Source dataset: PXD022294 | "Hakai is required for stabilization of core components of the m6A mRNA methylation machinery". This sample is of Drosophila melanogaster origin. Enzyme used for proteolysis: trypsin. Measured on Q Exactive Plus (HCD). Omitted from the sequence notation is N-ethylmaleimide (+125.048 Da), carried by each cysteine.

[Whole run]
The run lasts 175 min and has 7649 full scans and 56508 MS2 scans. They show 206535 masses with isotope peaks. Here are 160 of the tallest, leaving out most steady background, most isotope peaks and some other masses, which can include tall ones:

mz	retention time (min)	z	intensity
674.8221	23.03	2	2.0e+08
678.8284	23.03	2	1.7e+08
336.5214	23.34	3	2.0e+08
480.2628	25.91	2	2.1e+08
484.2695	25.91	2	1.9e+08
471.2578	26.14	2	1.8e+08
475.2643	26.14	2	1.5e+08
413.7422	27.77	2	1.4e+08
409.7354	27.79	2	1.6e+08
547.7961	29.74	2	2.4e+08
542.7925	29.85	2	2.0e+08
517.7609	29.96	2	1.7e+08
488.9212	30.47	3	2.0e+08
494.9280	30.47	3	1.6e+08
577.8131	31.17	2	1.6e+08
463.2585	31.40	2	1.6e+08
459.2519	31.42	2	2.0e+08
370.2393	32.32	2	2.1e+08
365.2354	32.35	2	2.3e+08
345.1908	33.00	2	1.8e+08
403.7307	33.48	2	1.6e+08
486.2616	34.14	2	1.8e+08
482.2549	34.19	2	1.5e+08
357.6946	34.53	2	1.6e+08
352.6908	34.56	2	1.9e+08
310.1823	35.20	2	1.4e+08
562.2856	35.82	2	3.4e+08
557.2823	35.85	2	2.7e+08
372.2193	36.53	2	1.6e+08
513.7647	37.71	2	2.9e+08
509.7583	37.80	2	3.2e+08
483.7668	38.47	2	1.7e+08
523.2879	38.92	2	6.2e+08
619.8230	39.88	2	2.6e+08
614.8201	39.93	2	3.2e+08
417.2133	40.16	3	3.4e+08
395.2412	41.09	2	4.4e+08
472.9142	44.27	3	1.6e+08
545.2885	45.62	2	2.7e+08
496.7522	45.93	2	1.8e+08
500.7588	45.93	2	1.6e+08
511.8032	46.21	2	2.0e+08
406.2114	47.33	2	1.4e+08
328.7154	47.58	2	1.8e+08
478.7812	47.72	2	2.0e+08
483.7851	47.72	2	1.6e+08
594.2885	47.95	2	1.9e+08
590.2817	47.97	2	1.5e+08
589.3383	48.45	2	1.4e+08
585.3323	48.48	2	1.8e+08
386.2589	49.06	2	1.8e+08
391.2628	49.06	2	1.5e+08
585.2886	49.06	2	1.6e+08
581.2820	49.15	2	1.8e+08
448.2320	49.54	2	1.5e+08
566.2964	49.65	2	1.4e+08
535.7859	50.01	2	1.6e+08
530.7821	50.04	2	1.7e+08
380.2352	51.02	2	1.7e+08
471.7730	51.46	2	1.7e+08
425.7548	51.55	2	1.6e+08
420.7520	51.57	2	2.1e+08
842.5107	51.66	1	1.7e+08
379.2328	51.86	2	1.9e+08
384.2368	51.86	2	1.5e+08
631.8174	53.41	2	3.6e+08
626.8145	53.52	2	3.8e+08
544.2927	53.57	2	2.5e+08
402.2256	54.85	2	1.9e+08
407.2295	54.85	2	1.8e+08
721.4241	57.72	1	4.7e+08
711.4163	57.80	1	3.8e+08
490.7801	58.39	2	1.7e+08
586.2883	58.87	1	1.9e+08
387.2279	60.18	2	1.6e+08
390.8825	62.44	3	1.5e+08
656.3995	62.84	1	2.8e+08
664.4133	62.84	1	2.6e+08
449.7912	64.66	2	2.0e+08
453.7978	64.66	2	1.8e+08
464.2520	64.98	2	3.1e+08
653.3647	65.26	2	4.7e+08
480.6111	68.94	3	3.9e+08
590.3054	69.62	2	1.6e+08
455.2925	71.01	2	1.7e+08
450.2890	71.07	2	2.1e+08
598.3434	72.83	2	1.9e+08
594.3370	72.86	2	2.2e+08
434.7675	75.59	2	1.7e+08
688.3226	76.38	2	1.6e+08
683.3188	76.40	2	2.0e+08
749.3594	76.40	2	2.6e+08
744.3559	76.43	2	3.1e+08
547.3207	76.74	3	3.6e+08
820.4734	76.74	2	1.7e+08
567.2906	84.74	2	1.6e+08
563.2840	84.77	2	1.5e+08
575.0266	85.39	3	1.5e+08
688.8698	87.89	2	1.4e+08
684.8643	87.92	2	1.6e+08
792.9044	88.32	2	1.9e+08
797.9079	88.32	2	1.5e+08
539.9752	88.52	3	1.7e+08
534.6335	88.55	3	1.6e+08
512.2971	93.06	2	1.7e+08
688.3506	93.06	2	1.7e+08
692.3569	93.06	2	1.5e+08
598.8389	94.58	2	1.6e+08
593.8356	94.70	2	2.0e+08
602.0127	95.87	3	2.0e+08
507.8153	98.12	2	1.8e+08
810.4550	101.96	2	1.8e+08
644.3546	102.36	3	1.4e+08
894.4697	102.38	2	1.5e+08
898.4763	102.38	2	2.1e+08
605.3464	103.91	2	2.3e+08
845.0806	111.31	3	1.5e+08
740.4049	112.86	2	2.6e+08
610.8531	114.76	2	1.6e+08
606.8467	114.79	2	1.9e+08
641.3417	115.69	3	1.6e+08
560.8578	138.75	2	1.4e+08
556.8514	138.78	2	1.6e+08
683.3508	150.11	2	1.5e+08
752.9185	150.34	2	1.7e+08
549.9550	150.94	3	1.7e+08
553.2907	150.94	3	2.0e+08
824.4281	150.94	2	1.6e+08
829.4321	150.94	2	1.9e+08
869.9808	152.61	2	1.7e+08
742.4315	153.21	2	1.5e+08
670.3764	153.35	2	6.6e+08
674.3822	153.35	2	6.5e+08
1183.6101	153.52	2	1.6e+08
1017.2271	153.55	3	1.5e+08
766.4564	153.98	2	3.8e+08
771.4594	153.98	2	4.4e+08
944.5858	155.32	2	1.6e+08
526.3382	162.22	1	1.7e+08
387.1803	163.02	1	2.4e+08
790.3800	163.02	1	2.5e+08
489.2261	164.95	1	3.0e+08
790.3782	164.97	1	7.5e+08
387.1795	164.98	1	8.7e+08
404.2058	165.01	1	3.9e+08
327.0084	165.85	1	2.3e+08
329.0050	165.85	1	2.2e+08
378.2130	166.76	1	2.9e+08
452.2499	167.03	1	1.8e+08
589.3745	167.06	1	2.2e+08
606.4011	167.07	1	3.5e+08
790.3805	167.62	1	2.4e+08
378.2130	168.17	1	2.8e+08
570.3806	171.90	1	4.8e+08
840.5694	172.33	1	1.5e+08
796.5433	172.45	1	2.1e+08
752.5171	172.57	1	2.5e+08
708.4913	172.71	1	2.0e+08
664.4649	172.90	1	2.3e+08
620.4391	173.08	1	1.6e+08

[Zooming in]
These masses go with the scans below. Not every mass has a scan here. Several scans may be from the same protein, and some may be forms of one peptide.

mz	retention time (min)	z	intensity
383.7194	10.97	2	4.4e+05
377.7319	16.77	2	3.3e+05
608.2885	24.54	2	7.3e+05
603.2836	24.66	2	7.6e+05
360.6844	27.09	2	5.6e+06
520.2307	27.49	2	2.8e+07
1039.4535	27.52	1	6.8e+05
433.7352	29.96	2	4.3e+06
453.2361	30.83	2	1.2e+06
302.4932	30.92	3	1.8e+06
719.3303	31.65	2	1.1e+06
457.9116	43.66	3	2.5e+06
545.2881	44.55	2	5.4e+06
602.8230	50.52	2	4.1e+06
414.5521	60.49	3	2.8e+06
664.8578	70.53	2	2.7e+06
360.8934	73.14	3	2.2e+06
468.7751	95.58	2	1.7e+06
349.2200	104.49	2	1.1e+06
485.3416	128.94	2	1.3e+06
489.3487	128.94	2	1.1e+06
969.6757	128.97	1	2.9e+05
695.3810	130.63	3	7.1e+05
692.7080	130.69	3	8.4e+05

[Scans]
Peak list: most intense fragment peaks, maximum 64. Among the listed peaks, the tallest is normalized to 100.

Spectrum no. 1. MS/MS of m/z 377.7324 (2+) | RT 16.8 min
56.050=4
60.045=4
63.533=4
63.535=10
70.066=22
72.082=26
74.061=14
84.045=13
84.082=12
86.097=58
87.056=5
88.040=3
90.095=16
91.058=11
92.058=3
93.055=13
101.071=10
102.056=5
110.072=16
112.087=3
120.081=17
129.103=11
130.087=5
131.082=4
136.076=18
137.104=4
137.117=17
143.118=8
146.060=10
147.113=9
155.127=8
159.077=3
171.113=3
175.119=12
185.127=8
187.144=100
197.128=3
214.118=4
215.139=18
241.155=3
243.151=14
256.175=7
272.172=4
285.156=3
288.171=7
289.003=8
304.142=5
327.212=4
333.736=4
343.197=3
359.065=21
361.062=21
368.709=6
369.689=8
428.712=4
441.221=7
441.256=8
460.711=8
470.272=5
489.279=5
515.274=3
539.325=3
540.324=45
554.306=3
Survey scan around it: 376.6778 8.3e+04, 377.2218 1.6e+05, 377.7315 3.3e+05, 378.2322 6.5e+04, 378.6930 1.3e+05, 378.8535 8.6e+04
Assignment: TIVNATK(+8)
Conf.: 99%
Runners-up: -
Peak identities:
* 155.127 = y1
* 256.175 = y2
* 327.212 = y3
* 441.256 = y4
* 540.324 = y5
* 215.139 = b2
* 137.117 = y1-H2O
* 197.128 = b2-H2O
* 74.061 = a1
* 187.144 = a2
* 214.118 = int. VN
* 285.156 = int. VNA
* 72.082 = immonium V
* 86.097 = immonium L/I
* 87.056 = immonium N

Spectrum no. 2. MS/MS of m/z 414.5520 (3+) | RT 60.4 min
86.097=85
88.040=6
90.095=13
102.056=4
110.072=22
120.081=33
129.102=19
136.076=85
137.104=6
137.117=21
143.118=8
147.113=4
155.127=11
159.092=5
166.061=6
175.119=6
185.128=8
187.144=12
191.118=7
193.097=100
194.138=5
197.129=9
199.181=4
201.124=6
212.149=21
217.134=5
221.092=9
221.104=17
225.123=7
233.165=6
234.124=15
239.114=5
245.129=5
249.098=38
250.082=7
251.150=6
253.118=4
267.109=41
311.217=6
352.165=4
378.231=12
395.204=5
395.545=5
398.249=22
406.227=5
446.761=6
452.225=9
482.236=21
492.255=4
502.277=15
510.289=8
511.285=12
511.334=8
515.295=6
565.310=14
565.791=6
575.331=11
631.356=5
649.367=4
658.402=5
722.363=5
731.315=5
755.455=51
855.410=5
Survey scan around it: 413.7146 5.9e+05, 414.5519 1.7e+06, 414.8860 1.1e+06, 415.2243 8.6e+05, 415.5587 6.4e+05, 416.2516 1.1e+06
Assignment: GYEHPFISVGK(+8)
Conf.: 99%
Runners-up: -
Peak identities:
* 155.127 = y1
* 212.149 = y2
* 311.217 = y3
* 398.249 = y4
* 511.334 = y5
* 658.402 = y6
* 755.455 = y7
* 378.231 = y7 2+
* 446.761 = y8 2+
* 511.285 = y9 2+
* 395.545 = y10 3+
* 221.092 = b2
* 731.315 = b6
* 137.117 = y1-H2O
* 194.138 = y2-H2O
* 502.277 = y9-H2O 2+
* 193.097 = a2
* 201.124 = int. IS
* 217.134 = int. PF-CO
* 239.114 = int. EH-CO
* 245.129 = int. PF
* 249.098 = int. EH-H2O
* 267.109 = int. EH
* 86.097 = immonium L/I
* 102.056 = immonium E
* 110.072 = immonium H
* 120.081 = immonium F
* 136.076 = immonium Y

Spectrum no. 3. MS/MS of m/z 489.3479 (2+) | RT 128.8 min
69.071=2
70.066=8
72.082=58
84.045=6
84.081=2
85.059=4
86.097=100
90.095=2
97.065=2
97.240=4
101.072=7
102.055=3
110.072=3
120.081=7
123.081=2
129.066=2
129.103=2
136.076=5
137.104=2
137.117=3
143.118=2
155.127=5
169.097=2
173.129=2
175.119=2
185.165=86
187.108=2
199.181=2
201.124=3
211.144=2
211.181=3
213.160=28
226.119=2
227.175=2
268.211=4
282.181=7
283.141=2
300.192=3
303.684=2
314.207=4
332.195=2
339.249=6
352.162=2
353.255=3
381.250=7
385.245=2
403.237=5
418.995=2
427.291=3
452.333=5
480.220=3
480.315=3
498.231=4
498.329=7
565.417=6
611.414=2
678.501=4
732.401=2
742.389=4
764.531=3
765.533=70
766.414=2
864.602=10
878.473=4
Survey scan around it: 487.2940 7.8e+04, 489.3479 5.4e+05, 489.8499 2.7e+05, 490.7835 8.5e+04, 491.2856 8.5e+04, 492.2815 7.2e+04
Assignment: IVSLLLALK(+8)
Conf.: 99%
Runners-up: -
Peak identities:
* 155.127 = y1
* 268.211 = y2
* 339.249 = y3
* 452.333 = y4
* 565.417 = y5
* 678.501 = y6
* 765.533 = y7
* 864.602 = y8
* 213.160 = b2
* 300.192 = b3
* 137.117 = y1-H2O
* 282.181 = b3-H2O
* 185.165 = a2
* 169.097 = int. VS-H2O
* 173.129 = int. SL-CO
* 187.108 = int. VS
* 199.181 = int. LL-CO
* 201.124 = int. SL
* 227.175 = int. LL
* 314.207 = int. SLL
* 427.291 = int. SLLL
* 72.082 = immonium V
* 86.097 = immonium L/I

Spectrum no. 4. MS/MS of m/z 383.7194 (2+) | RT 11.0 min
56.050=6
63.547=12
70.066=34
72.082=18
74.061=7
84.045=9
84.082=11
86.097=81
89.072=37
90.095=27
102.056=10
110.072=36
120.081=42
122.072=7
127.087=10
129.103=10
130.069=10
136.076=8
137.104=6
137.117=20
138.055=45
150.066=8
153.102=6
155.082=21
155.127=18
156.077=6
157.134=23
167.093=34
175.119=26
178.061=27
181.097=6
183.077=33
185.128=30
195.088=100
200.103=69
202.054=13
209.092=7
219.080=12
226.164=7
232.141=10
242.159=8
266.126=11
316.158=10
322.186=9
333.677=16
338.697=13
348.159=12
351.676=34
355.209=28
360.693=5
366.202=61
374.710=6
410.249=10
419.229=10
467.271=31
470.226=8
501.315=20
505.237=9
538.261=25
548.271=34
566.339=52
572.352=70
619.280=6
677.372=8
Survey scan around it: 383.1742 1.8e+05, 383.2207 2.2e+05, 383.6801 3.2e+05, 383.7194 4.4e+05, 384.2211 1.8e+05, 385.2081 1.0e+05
Assignment: GHANVLR
Conf.: 95%
Runners-up: -
Peak identities:
* 175.119 = y1
* 501.315 = y4
* 572.352 = y5
* 355.209 = y6 2+
* 195.088 = b2
* 266.126 = b3
* 167.093 = a2
* 72.082 = immonium V
* 86.097 = immonium L/I
* 110.072 = immonium H

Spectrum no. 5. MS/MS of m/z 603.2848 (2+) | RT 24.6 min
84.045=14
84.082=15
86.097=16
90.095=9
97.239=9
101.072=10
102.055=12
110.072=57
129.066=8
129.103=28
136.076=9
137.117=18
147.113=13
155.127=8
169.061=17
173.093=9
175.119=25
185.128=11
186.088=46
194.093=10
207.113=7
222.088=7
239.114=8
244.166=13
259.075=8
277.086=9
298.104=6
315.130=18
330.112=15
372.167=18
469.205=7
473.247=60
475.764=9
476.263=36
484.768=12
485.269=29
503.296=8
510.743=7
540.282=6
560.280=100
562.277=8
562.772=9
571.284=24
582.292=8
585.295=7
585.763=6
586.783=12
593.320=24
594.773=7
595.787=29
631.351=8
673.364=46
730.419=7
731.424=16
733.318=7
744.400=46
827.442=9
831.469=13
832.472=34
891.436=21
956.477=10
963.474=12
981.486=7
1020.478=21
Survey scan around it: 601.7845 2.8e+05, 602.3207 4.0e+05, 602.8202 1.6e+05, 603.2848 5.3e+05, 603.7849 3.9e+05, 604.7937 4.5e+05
Assignment: GQEM(ox)ALSPNSR
Conf.: 99%
Runners-up: -
Peak identities:
* 175.119 = y1
* 473.247 = y4
* 560.280 = y5
* 673.364 = y6
* 744.400 = y7
* 891.436 = y8
* 1020.478 = y9
* 510.743 = y9 2+
* 186.088 = b2
* 315.130 = b3
* 733.318 = b7
* 827.442 = y8-CH4SO
* 956.477 = y9-CH4SO
* 169.061 = b2-NH3
* 298.104 = b3-NH3
* 469.205 = b5-CH4SO
* 582.292 = b6-CH4SO
* 571.284 = prec-CH4SO 2+
* 594.773 = prec-NH3 2+
* 84.045 = immonium E-H2O
* 86.097 = immonium L/I
* 101.072 = immonium Q
* 102.055 = immonium E
Likely interfering peptide: AYHTVQGVTAR, charge 2, m/z 601.82; its peaks: b3 372.167, y5 503.296, y6 631.351, y7 730.419, y8 831.469

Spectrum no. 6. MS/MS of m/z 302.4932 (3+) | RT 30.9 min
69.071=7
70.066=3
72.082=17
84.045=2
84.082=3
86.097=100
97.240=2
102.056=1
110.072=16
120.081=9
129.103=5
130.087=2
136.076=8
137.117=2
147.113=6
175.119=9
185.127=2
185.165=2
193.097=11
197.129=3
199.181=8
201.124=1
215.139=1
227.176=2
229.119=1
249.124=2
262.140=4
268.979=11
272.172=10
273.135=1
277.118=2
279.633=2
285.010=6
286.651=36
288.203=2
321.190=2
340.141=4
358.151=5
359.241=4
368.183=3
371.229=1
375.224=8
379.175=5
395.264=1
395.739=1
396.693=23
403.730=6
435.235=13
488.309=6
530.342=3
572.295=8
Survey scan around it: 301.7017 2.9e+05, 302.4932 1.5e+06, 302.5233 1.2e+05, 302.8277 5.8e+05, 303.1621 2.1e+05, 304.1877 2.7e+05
Assignment: IGYHYPR
Conf.: 99%
Runners-up: -
Peak identities:
* 175.119 = y1
* 272.172 = y2
* 435.235 = y3
* 572.295 = y4
* 286.651 = y4 2+
* 368.183 = y5 2+
* 396.693 = y6 2+
* 358.151 = int. GYH
* 70.066 = immonium P
* 86.097 = immonium L/I
* 110.072 = immonium H
* 136.076 = immonium Y

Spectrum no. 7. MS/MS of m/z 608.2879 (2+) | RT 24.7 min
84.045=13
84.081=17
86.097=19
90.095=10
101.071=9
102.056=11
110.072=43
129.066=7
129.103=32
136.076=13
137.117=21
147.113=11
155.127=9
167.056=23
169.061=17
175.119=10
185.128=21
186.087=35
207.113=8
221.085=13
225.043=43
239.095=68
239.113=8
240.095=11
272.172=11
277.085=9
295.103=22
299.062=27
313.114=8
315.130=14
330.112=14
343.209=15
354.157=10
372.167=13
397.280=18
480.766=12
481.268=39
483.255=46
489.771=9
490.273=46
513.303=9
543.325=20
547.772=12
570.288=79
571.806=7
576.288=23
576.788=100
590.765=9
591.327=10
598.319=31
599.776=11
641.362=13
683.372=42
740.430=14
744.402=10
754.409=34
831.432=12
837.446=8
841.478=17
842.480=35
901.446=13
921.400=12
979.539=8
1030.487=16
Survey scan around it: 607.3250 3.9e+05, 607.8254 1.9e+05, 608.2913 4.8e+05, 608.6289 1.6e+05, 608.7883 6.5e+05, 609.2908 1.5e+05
Against scan 5, this peptide measures about 10.01 Da heavier. Recurring here: that scan's b2 and b3. Shifted by that mass: that scan's y1 to 185.128, y4 to 483.255, y5 to 570.288, y6 to 683.372, y7 to 754.409.
Assignment: GQEM(ox)ALSPNSR(+10)
Conf.: 99%
Runners-up: -
Peak identities:
* 185.128 = y1
* 483.255 = y4
* 570.288 = y5
* 683.372 = y6
* 754.409 = y7
* 901.446 = y8
* 1030.487 = y9
* 186.087 = b2
* 315.130 = b3
* 837.446 = y8-CH4SO
* 169.061 = b2-NH3
* 576.288 = prec-CH4SO 2+
* 599.776 = prec-NH3 2+
* 84.045 = immonium E-H2O
* 86.097 = immonium L/I
* 101.071 = immonium Q
* 102.056 = immonium E

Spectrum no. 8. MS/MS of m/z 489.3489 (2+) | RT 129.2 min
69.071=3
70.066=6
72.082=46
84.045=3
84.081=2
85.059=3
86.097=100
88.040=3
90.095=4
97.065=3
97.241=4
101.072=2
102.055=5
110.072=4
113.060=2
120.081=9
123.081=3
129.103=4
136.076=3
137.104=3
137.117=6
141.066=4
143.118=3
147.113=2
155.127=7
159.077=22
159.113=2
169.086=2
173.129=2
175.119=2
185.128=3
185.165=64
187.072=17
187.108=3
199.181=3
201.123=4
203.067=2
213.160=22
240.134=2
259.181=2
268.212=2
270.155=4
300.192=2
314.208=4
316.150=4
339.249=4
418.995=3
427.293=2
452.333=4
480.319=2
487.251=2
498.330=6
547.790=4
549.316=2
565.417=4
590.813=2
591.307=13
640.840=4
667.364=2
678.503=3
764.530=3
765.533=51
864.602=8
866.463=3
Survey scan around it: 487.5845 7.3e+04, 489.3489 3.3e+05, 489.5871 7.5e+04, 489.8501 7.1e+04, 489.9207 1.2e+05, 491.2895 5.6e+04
Same precursor as scan 3 and at about the same time. Shared peaks include that scan's y1, y2, y3, y4, y5, y6, y7 and y8.
Assignment: IVSLLLALK(+8)
Conf.: 99%
Runners-up: -
Peak identities:
* 155.127 = y1
* 268.212 = y2
* 339.249 = y3
* 452.333 = y4
* 565.417 = y5
* 678.503 = y6
* 765.533 = y7
* 864.602 = y8
* 213.160 = b2
* 300.192 = b3
* 137.117 = y1-H2O
* 185.165 = a2
* 159.113 = int. VS-CO
* 173.129 = int. SL-CO
* 185.128 = int. LA
* 187.108 = int. VS
* 201.123 = int. SL
* 314.208 = int. SLL
* 427.293 = int. SLLL
* 72.082 = immonium V
* 86.097 = immonium L/I

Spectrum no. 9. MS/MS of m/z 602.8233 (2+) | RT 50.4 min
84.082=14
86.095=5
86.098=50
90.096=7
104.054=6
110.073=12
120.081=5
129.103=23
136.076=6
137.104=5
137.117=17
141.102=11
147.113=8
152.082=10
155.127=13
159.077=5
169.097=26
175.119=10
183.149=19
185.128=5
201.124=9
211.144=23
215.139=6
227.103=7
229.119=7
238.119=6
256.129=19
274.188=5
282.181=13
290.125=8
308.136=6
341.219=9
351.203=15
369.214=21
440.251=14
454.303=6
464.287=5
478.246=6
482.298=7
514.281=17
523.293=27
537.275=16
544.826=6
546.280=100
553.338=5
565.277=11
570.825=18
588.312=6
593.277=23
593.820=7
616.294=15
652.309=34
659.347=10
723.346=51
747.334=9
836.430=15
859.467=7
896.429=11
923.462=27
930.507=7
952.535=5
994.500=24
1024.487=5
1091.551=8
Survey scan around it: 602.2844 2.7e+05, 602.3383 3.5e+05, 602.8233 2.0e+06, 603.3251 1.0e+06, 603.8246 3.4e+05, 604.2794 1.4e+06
Assignment: IPASLASSGM(ox)VR
Conf.: 99%
Runners-up: -
Peak identities:
* 175.119 = y1
* 274.188 = y2
* 478.246 = y4
* 565.277 = y5
* 652.309 = y6
* 723.346 = y7
* 836.430 = y8
* 923.462 = y9
* 994.500 = y10
* 1091.551 = y11
* 546.280 = y11 2+
* 211.144 = b2
* 282.181 = b3
* 369.214 = b4
* 482.298 = b5
* 553.338 = b6
* 588.312 = y6-CH4SO
* 659.347 = y7-CH4SO
* 859.467 = y9-CH4SO
* 930.507 = y10-CH4SO
* 514.281 = y11-CH4SO 2+
* 537.275 = y11-H2O 2+
* 351.203 = b4-H2O
* 464.287 = b5-H2O
* 183.149 = a2
* 341.219 = a4
* 454.303 = a5
* 570.825 = prec-CH4SO 2+
* 593.820 = prec-H2O 2+
* 141.102 = int. PA-CO
* 159.077 = int. AS
* 169.097 = int. PA
* 185.128 = int. LA
* 201.124 = int. SL
* 238.119 = int. PAS-H2O
* 256.129 = int. PAS
* 440.251 = int. PASLA
* 86.098 = immonium L/I
* 104.054 = immonium M

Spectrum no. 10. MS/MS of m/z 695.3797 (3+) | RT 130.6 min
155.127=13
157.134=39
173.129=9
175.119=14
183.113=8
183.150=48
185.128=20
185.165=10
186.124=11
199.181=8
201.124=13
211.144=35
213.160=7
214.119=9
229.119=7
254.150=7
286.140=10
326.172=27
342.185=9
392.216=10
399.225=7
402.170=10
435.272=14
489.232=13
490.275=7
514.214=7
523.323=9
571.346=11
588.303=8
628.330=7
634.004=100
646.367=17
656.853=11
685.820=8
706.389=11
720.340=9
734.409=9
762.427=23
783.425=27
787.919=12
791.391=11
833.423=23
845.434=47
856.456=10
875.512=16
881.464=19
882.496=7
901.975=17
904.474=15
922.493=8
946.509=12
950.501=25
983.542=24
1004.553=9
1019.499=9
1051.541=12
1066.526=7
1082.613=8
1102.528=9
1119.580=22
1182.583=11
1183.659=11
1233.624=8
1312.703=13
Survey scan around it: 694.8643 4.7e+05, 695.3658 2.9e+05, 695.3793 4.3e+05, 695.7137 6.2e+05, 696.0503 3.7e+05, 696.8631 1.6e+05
Assignment: AIPLDYVETVTVHGVTAYK(+8)
Conf.: 99%
Runners-up: -
Peak identities:
* 155.127 = y1
* 490.275 = y4
* 646.367 = y6
* 783.425 = y7
* 392.216 = y7 2+
* 882.496 = y8
* 983.542 = y9
* 1082.613 = y10
* 1183.659 = y11
* 1312.703 = y12
* 656.853 = y12 2+
* 706.389 = y13 2+
* 787.919 = y14 2+
* 845.434 = y15 2+
* 901.975 = y16 2+
* 950.501 = y17 2+
* 634.004 = y17 3+
* 185.128 = b2
* 157.134 = a2
* 326.172 = int. PLD
* 489.232 = int. PLDY
* 588.303 = int. PLDYV

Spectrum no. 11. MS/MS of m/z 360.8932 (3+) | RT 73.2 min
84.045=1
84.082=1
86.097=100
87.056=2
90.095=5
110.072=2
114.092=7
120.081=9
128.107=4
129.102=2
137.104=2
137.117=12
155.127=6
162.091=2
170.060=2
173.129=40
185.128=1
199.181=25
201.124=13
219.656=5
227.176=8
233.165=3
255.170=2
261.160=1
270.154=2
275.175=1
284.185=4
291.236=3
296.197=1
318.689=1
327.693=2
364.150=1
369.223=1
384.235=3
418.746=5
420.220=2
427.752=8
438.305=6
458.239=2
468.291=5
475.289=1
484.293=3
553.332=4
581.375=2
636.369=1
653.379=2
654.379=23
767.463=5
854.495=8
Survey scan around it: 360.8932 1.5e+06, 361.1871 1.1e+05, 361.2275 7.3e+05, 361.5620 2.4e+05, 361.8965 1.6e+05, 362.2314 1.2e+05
Assignment: IISLTDFK(+8)K(+8)
Conf.: 99%
Runners-up: -
Peak identities:
* 155.127 = y1
* 291.236 = y2
* 438.305 = y3
* 219.656 = y3 2+
* 553.332 = y4
* 654.379 = y5
* 327.693 = y5 2+
* 767.463 = y6
* 384.235 = y6 2+
* 854.495 = y7
* 427.752 = y7 2+
* 484.293 = y8 2+
* 227.176 = b2
* 137.117 = y1-H2O
* 636.369 = y5-H2O
* 318.689 = y5-H2O 2+
* 418.746 = y7-H2O 2+
* 475.289 = y8-H2O 2+
* 296.197 = b3-H2O
* 199.181 = a2
* 173.129 = int. IS-CO
* 201.124 = int. IS
* 284.185 = int. FK(+8)
* 364.150 = int. TDF
* 86.097 = immonium L/I
* 120.081 = immonium F

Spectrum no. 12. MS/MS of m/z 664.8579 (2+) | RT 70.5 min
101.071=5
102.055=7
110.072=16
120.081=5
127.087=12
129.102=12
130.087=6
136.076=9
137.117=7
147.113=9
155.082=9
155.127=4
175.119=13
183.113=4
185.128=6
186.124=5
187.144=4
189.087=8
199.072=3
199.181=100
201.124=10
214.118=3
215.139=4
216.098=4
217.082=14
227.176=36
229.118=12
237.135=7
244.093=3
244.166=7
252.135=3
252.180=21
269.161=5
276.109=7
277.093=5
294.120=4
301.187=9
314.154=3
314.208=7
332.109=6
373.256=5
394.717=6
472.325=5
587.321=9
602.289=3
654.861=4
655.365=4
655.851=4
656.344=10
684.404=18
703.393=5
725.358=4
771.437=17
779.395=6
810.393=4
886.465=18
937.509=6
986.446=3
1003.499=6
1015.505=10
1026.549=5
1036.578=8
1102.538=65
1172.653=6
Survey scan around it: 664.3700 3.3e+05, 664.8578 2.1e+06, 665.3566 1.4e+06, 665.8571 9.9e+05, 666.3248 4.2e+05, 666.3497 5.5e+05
Assignment: LISEDSPDVVVR
Conf.: 99%
Runners-up: -
Peak identities:
* 175.119 = y1
* 373.256 = y3
* 472.325 = y4
* 684.404 = y6
* 771.437 = y7
* 886.465 = y8
* 1015.505 = y9
* 1102.538 = y10
* 227.176 = b2
* 314.208 = b3
* 199.181 = a2
* 655.851 = prec-H2O 2+
* 656.344 = prec-NH3 2+
* 183.113 = int. IS-H2O
* 189.087 = int. SE-CO
* 199.072 = int. SE-H2O
* 201.124 = int. IS
* 217.082 = int. SE
* 332.109 = int. SED
* 102.055 = immonium E

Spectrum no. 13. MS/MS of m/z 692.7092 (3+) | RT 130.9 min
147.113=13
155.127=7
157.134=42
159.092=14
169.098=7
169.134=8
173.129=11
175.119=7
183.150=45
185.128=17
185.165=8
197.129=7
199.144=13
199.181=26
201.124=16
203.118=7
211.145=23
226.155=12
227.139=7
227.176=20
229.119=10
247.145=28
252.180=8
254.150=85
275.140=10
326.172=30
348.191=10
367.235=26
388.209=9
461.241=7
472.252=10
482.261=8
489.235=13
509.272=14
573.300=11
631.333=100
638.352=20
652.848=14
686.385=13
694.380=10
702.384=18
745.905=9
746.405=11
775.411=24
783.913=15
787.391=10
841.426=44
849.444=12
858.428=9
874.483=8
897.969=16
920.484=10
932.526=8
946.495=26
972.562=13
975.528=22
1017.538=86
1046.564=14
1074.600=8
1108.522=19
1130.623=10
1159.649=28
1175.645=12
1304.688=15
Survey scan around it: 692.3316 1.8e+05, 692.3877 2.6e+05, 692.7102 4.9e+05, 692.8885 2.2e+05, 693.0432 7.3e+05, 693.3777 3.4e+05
Relative to scan 10, the neutral mass is about 8.01 Da lighter. Shared peaks include that scan's b2. Shifted by that mass, divided by the ion's charge: that scan's y1 to 147.113, y4 to 482.261, y6 to 638.352, y7 to 775.411, y7 2+ to 388.209.
Assignment: AIPLDYVETVTVHGVTAYK
Conf.: 99%
Runners-up: -
Peak identities:
* 147.113 = y1
* 482.261 = y4
* 638.352 = y6
* 775.411 = y7
* 388.209 = y7 2+
* 874.483 = y8
* 975.528 = y9
* 1074.600 = y10
* 1175.645 = y11
* 1304.688 = y12
* 652.848 = y12 2+
* 702.384 = y13 2+
* 783.913 = y14 2+
* 841.426 = y15 2+
* 897.969 = y16 2+
* 946.495 = y17 2+
* 631.333 = y17 3+
* 185.128 = b2
* 157.134 = a2
* 326.172 = int. PLD
* 489.235 = int. PLDY

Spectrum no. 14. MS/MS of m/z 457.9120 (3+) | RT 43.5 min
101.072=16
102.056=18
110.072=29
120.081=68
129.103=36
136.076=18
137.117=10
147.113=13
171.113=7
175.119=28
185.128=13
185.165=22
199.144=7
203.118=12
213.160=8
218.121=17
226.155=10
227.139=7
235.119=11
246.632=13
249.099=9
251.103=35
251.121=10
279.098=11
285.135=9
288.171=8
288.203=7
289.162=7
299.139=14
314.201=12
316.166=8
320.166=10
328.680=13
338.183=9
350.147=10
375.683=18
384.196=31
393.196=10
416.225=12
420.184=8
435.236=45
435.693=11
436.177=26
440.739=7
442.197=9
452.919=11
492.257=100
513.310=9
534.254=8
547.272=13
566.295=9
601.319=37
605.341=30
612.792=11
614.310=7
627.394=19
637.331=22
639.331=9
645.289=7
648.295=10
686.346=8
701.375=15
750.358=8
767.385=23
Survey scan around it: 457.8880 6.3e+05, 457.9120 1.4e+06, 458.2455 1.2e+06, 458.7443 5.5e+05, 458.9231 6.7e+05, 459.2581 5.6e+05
Assignment: KPHFEQLGPYR
Conf.: 99%
Runners-up: -
Peak identities:
* 175.119 = y1
* 338.183 = y2
* 435.236 = y3
* 218.121 = y3 2+
* 492.257 = y4
* 246.632 = y4 2+
* 605.341 = y5
* 226.155 = b2
* 639.331 = b5
* 320.166 = b5 2+
* 767.385 = b6
* 384.196 = b6 2+
* 440.739 = b7 2+
* 750.358 = b6-NH3
* 375.683 = b6-NH3 2+
* 171.113 = int. LG
* 235.119 = int. PH
* 285.135 = int. HF
* 101.072 = immonium Q
* 102.056 = immonium E
* 110.072 = immonium H
* 120.081 = immonium F
* 136.076 = immonium Y

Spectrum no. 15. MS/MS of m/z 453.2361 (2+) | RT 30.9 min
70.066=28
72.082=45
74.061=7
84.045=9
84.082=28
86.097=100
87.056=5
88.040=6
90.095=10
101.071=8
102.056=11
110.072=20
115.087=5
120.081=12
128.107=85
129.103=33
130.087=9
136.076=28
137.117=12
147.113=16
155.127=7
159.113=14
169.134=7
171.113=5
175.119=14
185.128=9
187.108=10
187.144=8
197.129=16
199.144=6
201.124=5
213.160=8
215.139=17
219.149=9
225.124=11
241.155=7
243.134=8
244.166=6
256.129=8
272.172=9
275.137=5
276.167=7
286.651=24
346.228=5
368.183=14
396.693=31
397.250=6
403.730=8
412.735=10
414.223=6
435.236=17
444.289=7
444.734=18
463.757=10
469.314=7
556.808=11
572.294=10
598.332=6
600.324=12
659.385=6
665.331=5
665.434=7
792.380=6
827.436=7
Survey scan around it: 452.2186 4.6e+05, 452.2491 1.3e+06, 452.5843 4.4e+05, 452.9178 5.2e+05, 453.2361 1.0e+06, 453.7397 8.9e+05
The same neutral mass as scan 6, at another charge and at about the same time. The peaks in common include scan 6's y1, y2, y3, y4, y4 2+, y5 2+ and y6 2+.
Assignment: IGYHYPR
Conf.: 99%
Runners-up: -
Peak identities:
* 175.119 = y1
* 272.172 = y2
* 435.236 = y3
* 572.294 = y4
* 286.651 = y4 2+
* 368.183 = y5 2+
* 792.380 = y6
* 396.693 = y6 2+
* 171.113 = b2
* 70.066 = immonium P
* 86.097 = immonium L/I
* 110.072 = immonium H
* 136.076 = immonium Y

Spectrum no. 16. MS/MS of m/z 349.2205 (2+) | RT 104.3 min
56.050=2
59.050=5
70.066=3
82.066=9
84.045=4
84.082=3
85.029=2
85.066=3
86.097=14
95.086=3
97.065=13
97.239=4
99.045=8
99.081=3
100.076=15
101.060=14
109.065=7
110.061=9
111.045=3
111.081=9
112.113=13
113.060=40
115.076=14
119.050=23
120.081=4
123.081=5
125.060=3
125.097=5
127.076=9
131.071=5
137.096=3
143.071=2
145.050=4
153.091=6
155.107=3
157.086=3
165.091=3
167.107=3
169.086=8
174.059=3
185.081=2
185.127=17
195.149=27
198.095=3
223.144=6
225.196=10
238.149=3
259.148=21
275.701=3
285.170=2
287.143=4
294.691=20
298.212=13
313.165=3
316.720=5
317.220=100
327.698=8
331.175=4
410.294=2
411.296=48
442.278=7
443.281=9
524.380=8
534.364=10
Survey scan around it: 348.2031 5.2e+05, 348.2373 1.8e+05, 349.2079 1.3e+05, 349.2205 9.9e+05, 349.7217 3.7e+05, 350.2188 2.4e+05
Assignment: unidentified

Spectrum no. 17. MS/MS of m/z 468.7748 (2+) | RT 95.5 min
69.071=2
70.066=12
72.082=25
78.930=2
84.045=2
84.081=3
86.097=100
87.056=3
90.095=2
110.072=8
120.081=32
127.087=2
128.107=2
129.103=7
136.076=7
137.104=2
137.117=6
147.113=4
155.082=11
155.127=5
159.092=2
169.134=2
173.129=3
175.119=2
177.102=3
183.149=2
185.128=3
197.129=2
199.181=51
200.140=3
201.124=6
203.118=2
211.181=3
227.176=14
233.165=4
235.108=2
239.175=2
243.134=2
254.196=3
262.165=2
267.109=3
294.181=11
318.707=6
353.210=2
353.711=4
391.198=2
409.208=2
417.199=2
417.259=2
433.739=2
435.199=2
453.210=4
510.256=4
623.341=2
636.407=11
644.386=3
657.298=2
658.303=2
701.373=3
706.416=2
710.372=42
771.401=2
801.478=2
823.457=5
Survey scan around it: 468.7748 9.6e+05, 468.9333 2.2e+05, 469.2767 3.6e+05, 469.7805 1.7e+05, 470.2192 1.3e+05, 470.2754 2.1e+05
Relative to scan 11, this peptide measures about 144.12 Da lighter. The peaks in common include scan 11's b2. Moved by the same mass: that scan's y2 to 147.113 (y1 here), y3 to 294.181 (y2 here), y4 to 409.208 (y3 here), y5 to 510.256 (y4 here), y6 to 623.341 (y5 here).
Assignment: IISLTDFK
Conf.: 99%
Runners-up: -
Peak identities:
* 147.113 = y1
* 294.181 = y2
* 409.208 = y3
* 510.256 = y4
* 623.341 = y5
* 710.372 = y6
* 823.457 = y7
* 227.176 = b2
* 129.103 = y1-H2O
* 391.198 = y3-H2O
* 199.181 = a2
* 173.129 = int. IS-CO
* 201.124 = int. IS
* 417.199 = int. SLTD
* 84.081 = immonium K-NH3
* 86.097 = immonium L/I
* 120.081 = immonium F

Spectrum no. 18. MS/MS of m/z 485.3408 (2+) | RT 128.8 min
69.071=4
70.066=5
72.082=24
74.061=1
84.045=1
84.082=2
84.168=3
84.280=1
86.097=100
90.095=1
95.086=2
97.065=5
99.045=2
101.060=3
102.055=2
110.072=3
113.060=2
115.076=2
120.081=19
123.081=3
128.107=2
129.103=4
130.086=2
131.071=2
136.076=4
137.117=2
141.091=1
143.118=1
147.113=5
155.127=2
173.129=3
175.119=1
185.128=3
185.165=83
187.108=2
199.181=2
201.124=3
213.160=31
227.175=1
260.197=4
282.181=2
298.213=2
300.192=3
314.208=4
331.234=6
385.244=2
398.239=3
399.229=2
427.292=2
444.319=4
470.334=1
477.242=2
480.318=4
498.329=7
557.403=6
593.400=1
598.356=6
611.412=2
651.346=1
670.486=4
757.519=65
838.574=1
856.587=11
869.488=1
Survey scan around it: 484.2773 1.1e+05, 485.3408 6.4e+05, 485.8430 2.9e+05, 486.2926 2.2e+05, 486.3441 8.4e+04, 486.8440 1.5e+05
Against scan 3, this peptide measures about 8.01 Da lighter. The peaks in common include that scan's b2 and b3. Shifted by that mass: that scan's y1 to 147.113, y2 to 260.197, y3 to 331.234, y4 to 444.319, y5 to 557.403.
Assignment: IVSLLLALK
Conf.: 99%
Runners-up: -
Peak identities:
* 147.113 = y1
* 260.197 = y2
* 331.234 = y3
* 444.319 = y4
* 557.403 = y5
* 670.486 = y6
* 757.519 = y7
* 856.587 = y8
* 213.160 = b2
* 300.192 = b3
* 129.103 = y1-H2O
* 130.086 = y1-NH3
* 314.208 = y3-NH3
* 427.292 = y4-NH3
* 838.574 = y8-H2O
* 282.181 = b3-H2O
* 185.165 = a2
* 173.129 = int. SL-CO
* 185.128 = int. LA
* 187.108 = int. VS
* 199.181 = int. LL-CO
* 201.124 = int. SL
* 227.175 = int. LL
* 298.213 = int. LLA
* 72.082 = immonium V
* 84.082 = immonium K-NH3
* 86.097 = immonium L/I

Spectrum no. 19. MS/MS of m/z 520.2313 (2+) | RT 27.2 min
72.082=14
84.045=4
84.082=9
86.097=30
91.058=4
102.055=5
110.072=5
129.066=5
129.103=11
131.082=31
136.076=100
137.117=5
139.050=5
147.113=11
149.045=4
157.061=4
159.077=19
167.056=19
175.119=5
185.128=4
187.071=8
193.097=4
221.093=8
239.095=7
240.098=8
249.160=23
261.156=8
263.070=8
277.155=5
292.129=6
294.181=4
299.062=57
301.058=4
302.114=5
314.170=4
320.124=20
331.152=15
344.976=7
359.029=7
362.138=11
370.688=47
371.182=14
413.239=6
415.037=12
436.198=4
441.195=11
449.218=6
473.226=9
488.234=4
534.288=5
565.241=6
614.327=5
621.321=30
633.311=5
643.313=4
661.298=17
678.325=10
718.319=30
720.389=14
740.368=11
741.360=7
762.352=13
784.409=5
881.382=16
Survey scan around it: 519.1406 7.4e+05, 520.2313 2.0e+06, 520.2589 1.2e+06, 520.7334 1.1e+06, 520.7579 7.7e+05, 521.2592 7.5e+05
Assignment: M(ox)DVLENM(ox)R
Conf.: 99%
Runners-up: -
Peak identities:
* 175.119 = y1
* 436.198 = y3
* 565.241 = y4
* 678.325 = y5
* 263.070 = b2
* 362.138 = b3
* 614.327 = y5-CH4SO
* 661.298 = y5-NH3
* 331.152 = y5-NH3 2+
* 488.234 = prec-CH4SO 2+
* 72.082 = immonium V
* 84.045 = immonium E-H2O
* 86.097 = immonium L/I
* 102.055 = immonium E

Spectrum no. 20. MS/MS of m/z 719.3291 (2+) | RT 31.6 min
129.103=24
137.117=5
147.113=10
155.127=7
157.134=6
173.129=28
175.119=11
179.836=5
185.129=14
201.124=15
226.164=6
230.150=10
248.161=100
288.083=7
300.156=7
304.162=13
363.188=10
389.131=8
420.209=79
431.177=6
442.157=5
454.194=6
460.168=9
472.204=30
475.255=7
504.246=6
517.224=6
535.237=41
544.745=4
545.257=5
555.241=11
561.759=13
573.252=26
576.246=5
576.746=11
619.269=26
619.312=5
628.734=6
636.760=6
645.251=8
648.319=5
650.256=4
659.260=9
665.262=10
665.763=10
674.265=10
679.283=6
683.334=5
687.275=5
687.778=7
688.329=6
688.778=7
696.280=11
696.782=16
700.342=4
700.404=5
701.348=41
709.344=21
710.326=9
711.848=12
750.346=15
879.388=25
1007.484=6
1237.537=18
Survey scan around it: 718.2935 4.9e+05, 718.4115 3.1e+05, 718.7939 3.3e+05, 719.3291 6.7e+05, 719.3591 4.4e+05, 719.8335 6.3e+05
Assignment: TVDDKEMSVEER
Conf.: 99%
Runners-up: -
Peak identities:
* 175.119 = y1
* 304.162 = y2
* 750.346 = y6
* 879.388 = y7
* 1007.484 = y8
* 504.246 = y8 2+
* 561.759 = y9 2+
* 1237.537 = y10
* 619.269 = y10 2+
* 201.124 = b2
* 431.177 = b4
* 173.129 = a2
* 710.326 = prec-H2O 2+

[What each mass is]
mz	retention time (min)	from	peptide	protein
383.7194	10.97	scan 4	GHANVLR	Atac3
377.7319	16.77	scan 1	TIVNATK(+8)	Atac3
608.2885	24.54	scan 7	GQEM(ox)ALSPNSR(+10)	pes
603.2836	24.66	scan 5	GQEM(ox)ALSPNSR	pes
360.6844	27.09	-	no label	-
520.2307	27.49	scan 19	M(ox)DVLENM(ox)R	Atac3
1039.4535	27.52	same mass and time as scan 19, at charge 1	M(ox)DVLENM(ox)R	Atac3
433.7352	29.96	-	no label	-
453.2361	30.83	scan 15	IGYHYPR	pes
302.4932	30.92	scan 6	IGYHYPR	pes
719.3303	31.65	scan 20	TVDDKEMSVEER	Atac3
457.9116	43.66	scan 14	KPHFEQLGPYR	pes
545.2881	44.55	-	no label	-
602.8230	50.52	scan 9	IPASLASSGM(ox)VR	Atac3
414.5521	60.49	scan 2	GYEHPFISVGK(+8)	pes
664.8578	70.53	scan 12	LISEDSPDVVVR	pes
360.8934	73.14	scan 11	IISLTDFK(+8)K(+8)	Atac3
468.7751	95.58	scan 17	IISLTDFK	Atac3
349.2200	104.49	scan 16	no label	-
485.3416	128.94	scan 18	IVSLLLALK	Atac3
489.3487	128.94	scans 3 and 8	IVSLLLALK(+8)	Atac3
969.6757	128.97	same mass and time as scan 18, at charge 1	IVSLLLALK	Atac3
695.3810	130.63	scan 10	AIPLDYVETVTVHGVTAYK(+8)	pes
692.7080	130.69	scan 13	AIPLDYVETVTVHGVTAYK	pes

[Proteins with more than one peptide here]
- Scans 1, 3, 4, 8, 9, 11, 17, 18, 19 and 20: 8 peptides of Ada2a-containing complex component 3, isoform D (Atac3, M9NFF9). These scans cover residues 134-142, 247-273, 380-388, 402-413 and 506-512 of its 583 residues.
- Scans 2, 5, 6, 7, 10, 12, 13, 14 and 15: 6 peptides of Protein peste (pes, B7Z031). These scans cover residues 40-50, 84-94, 184-194, 206-212, 284-302 and 544-555 of its 555 residues.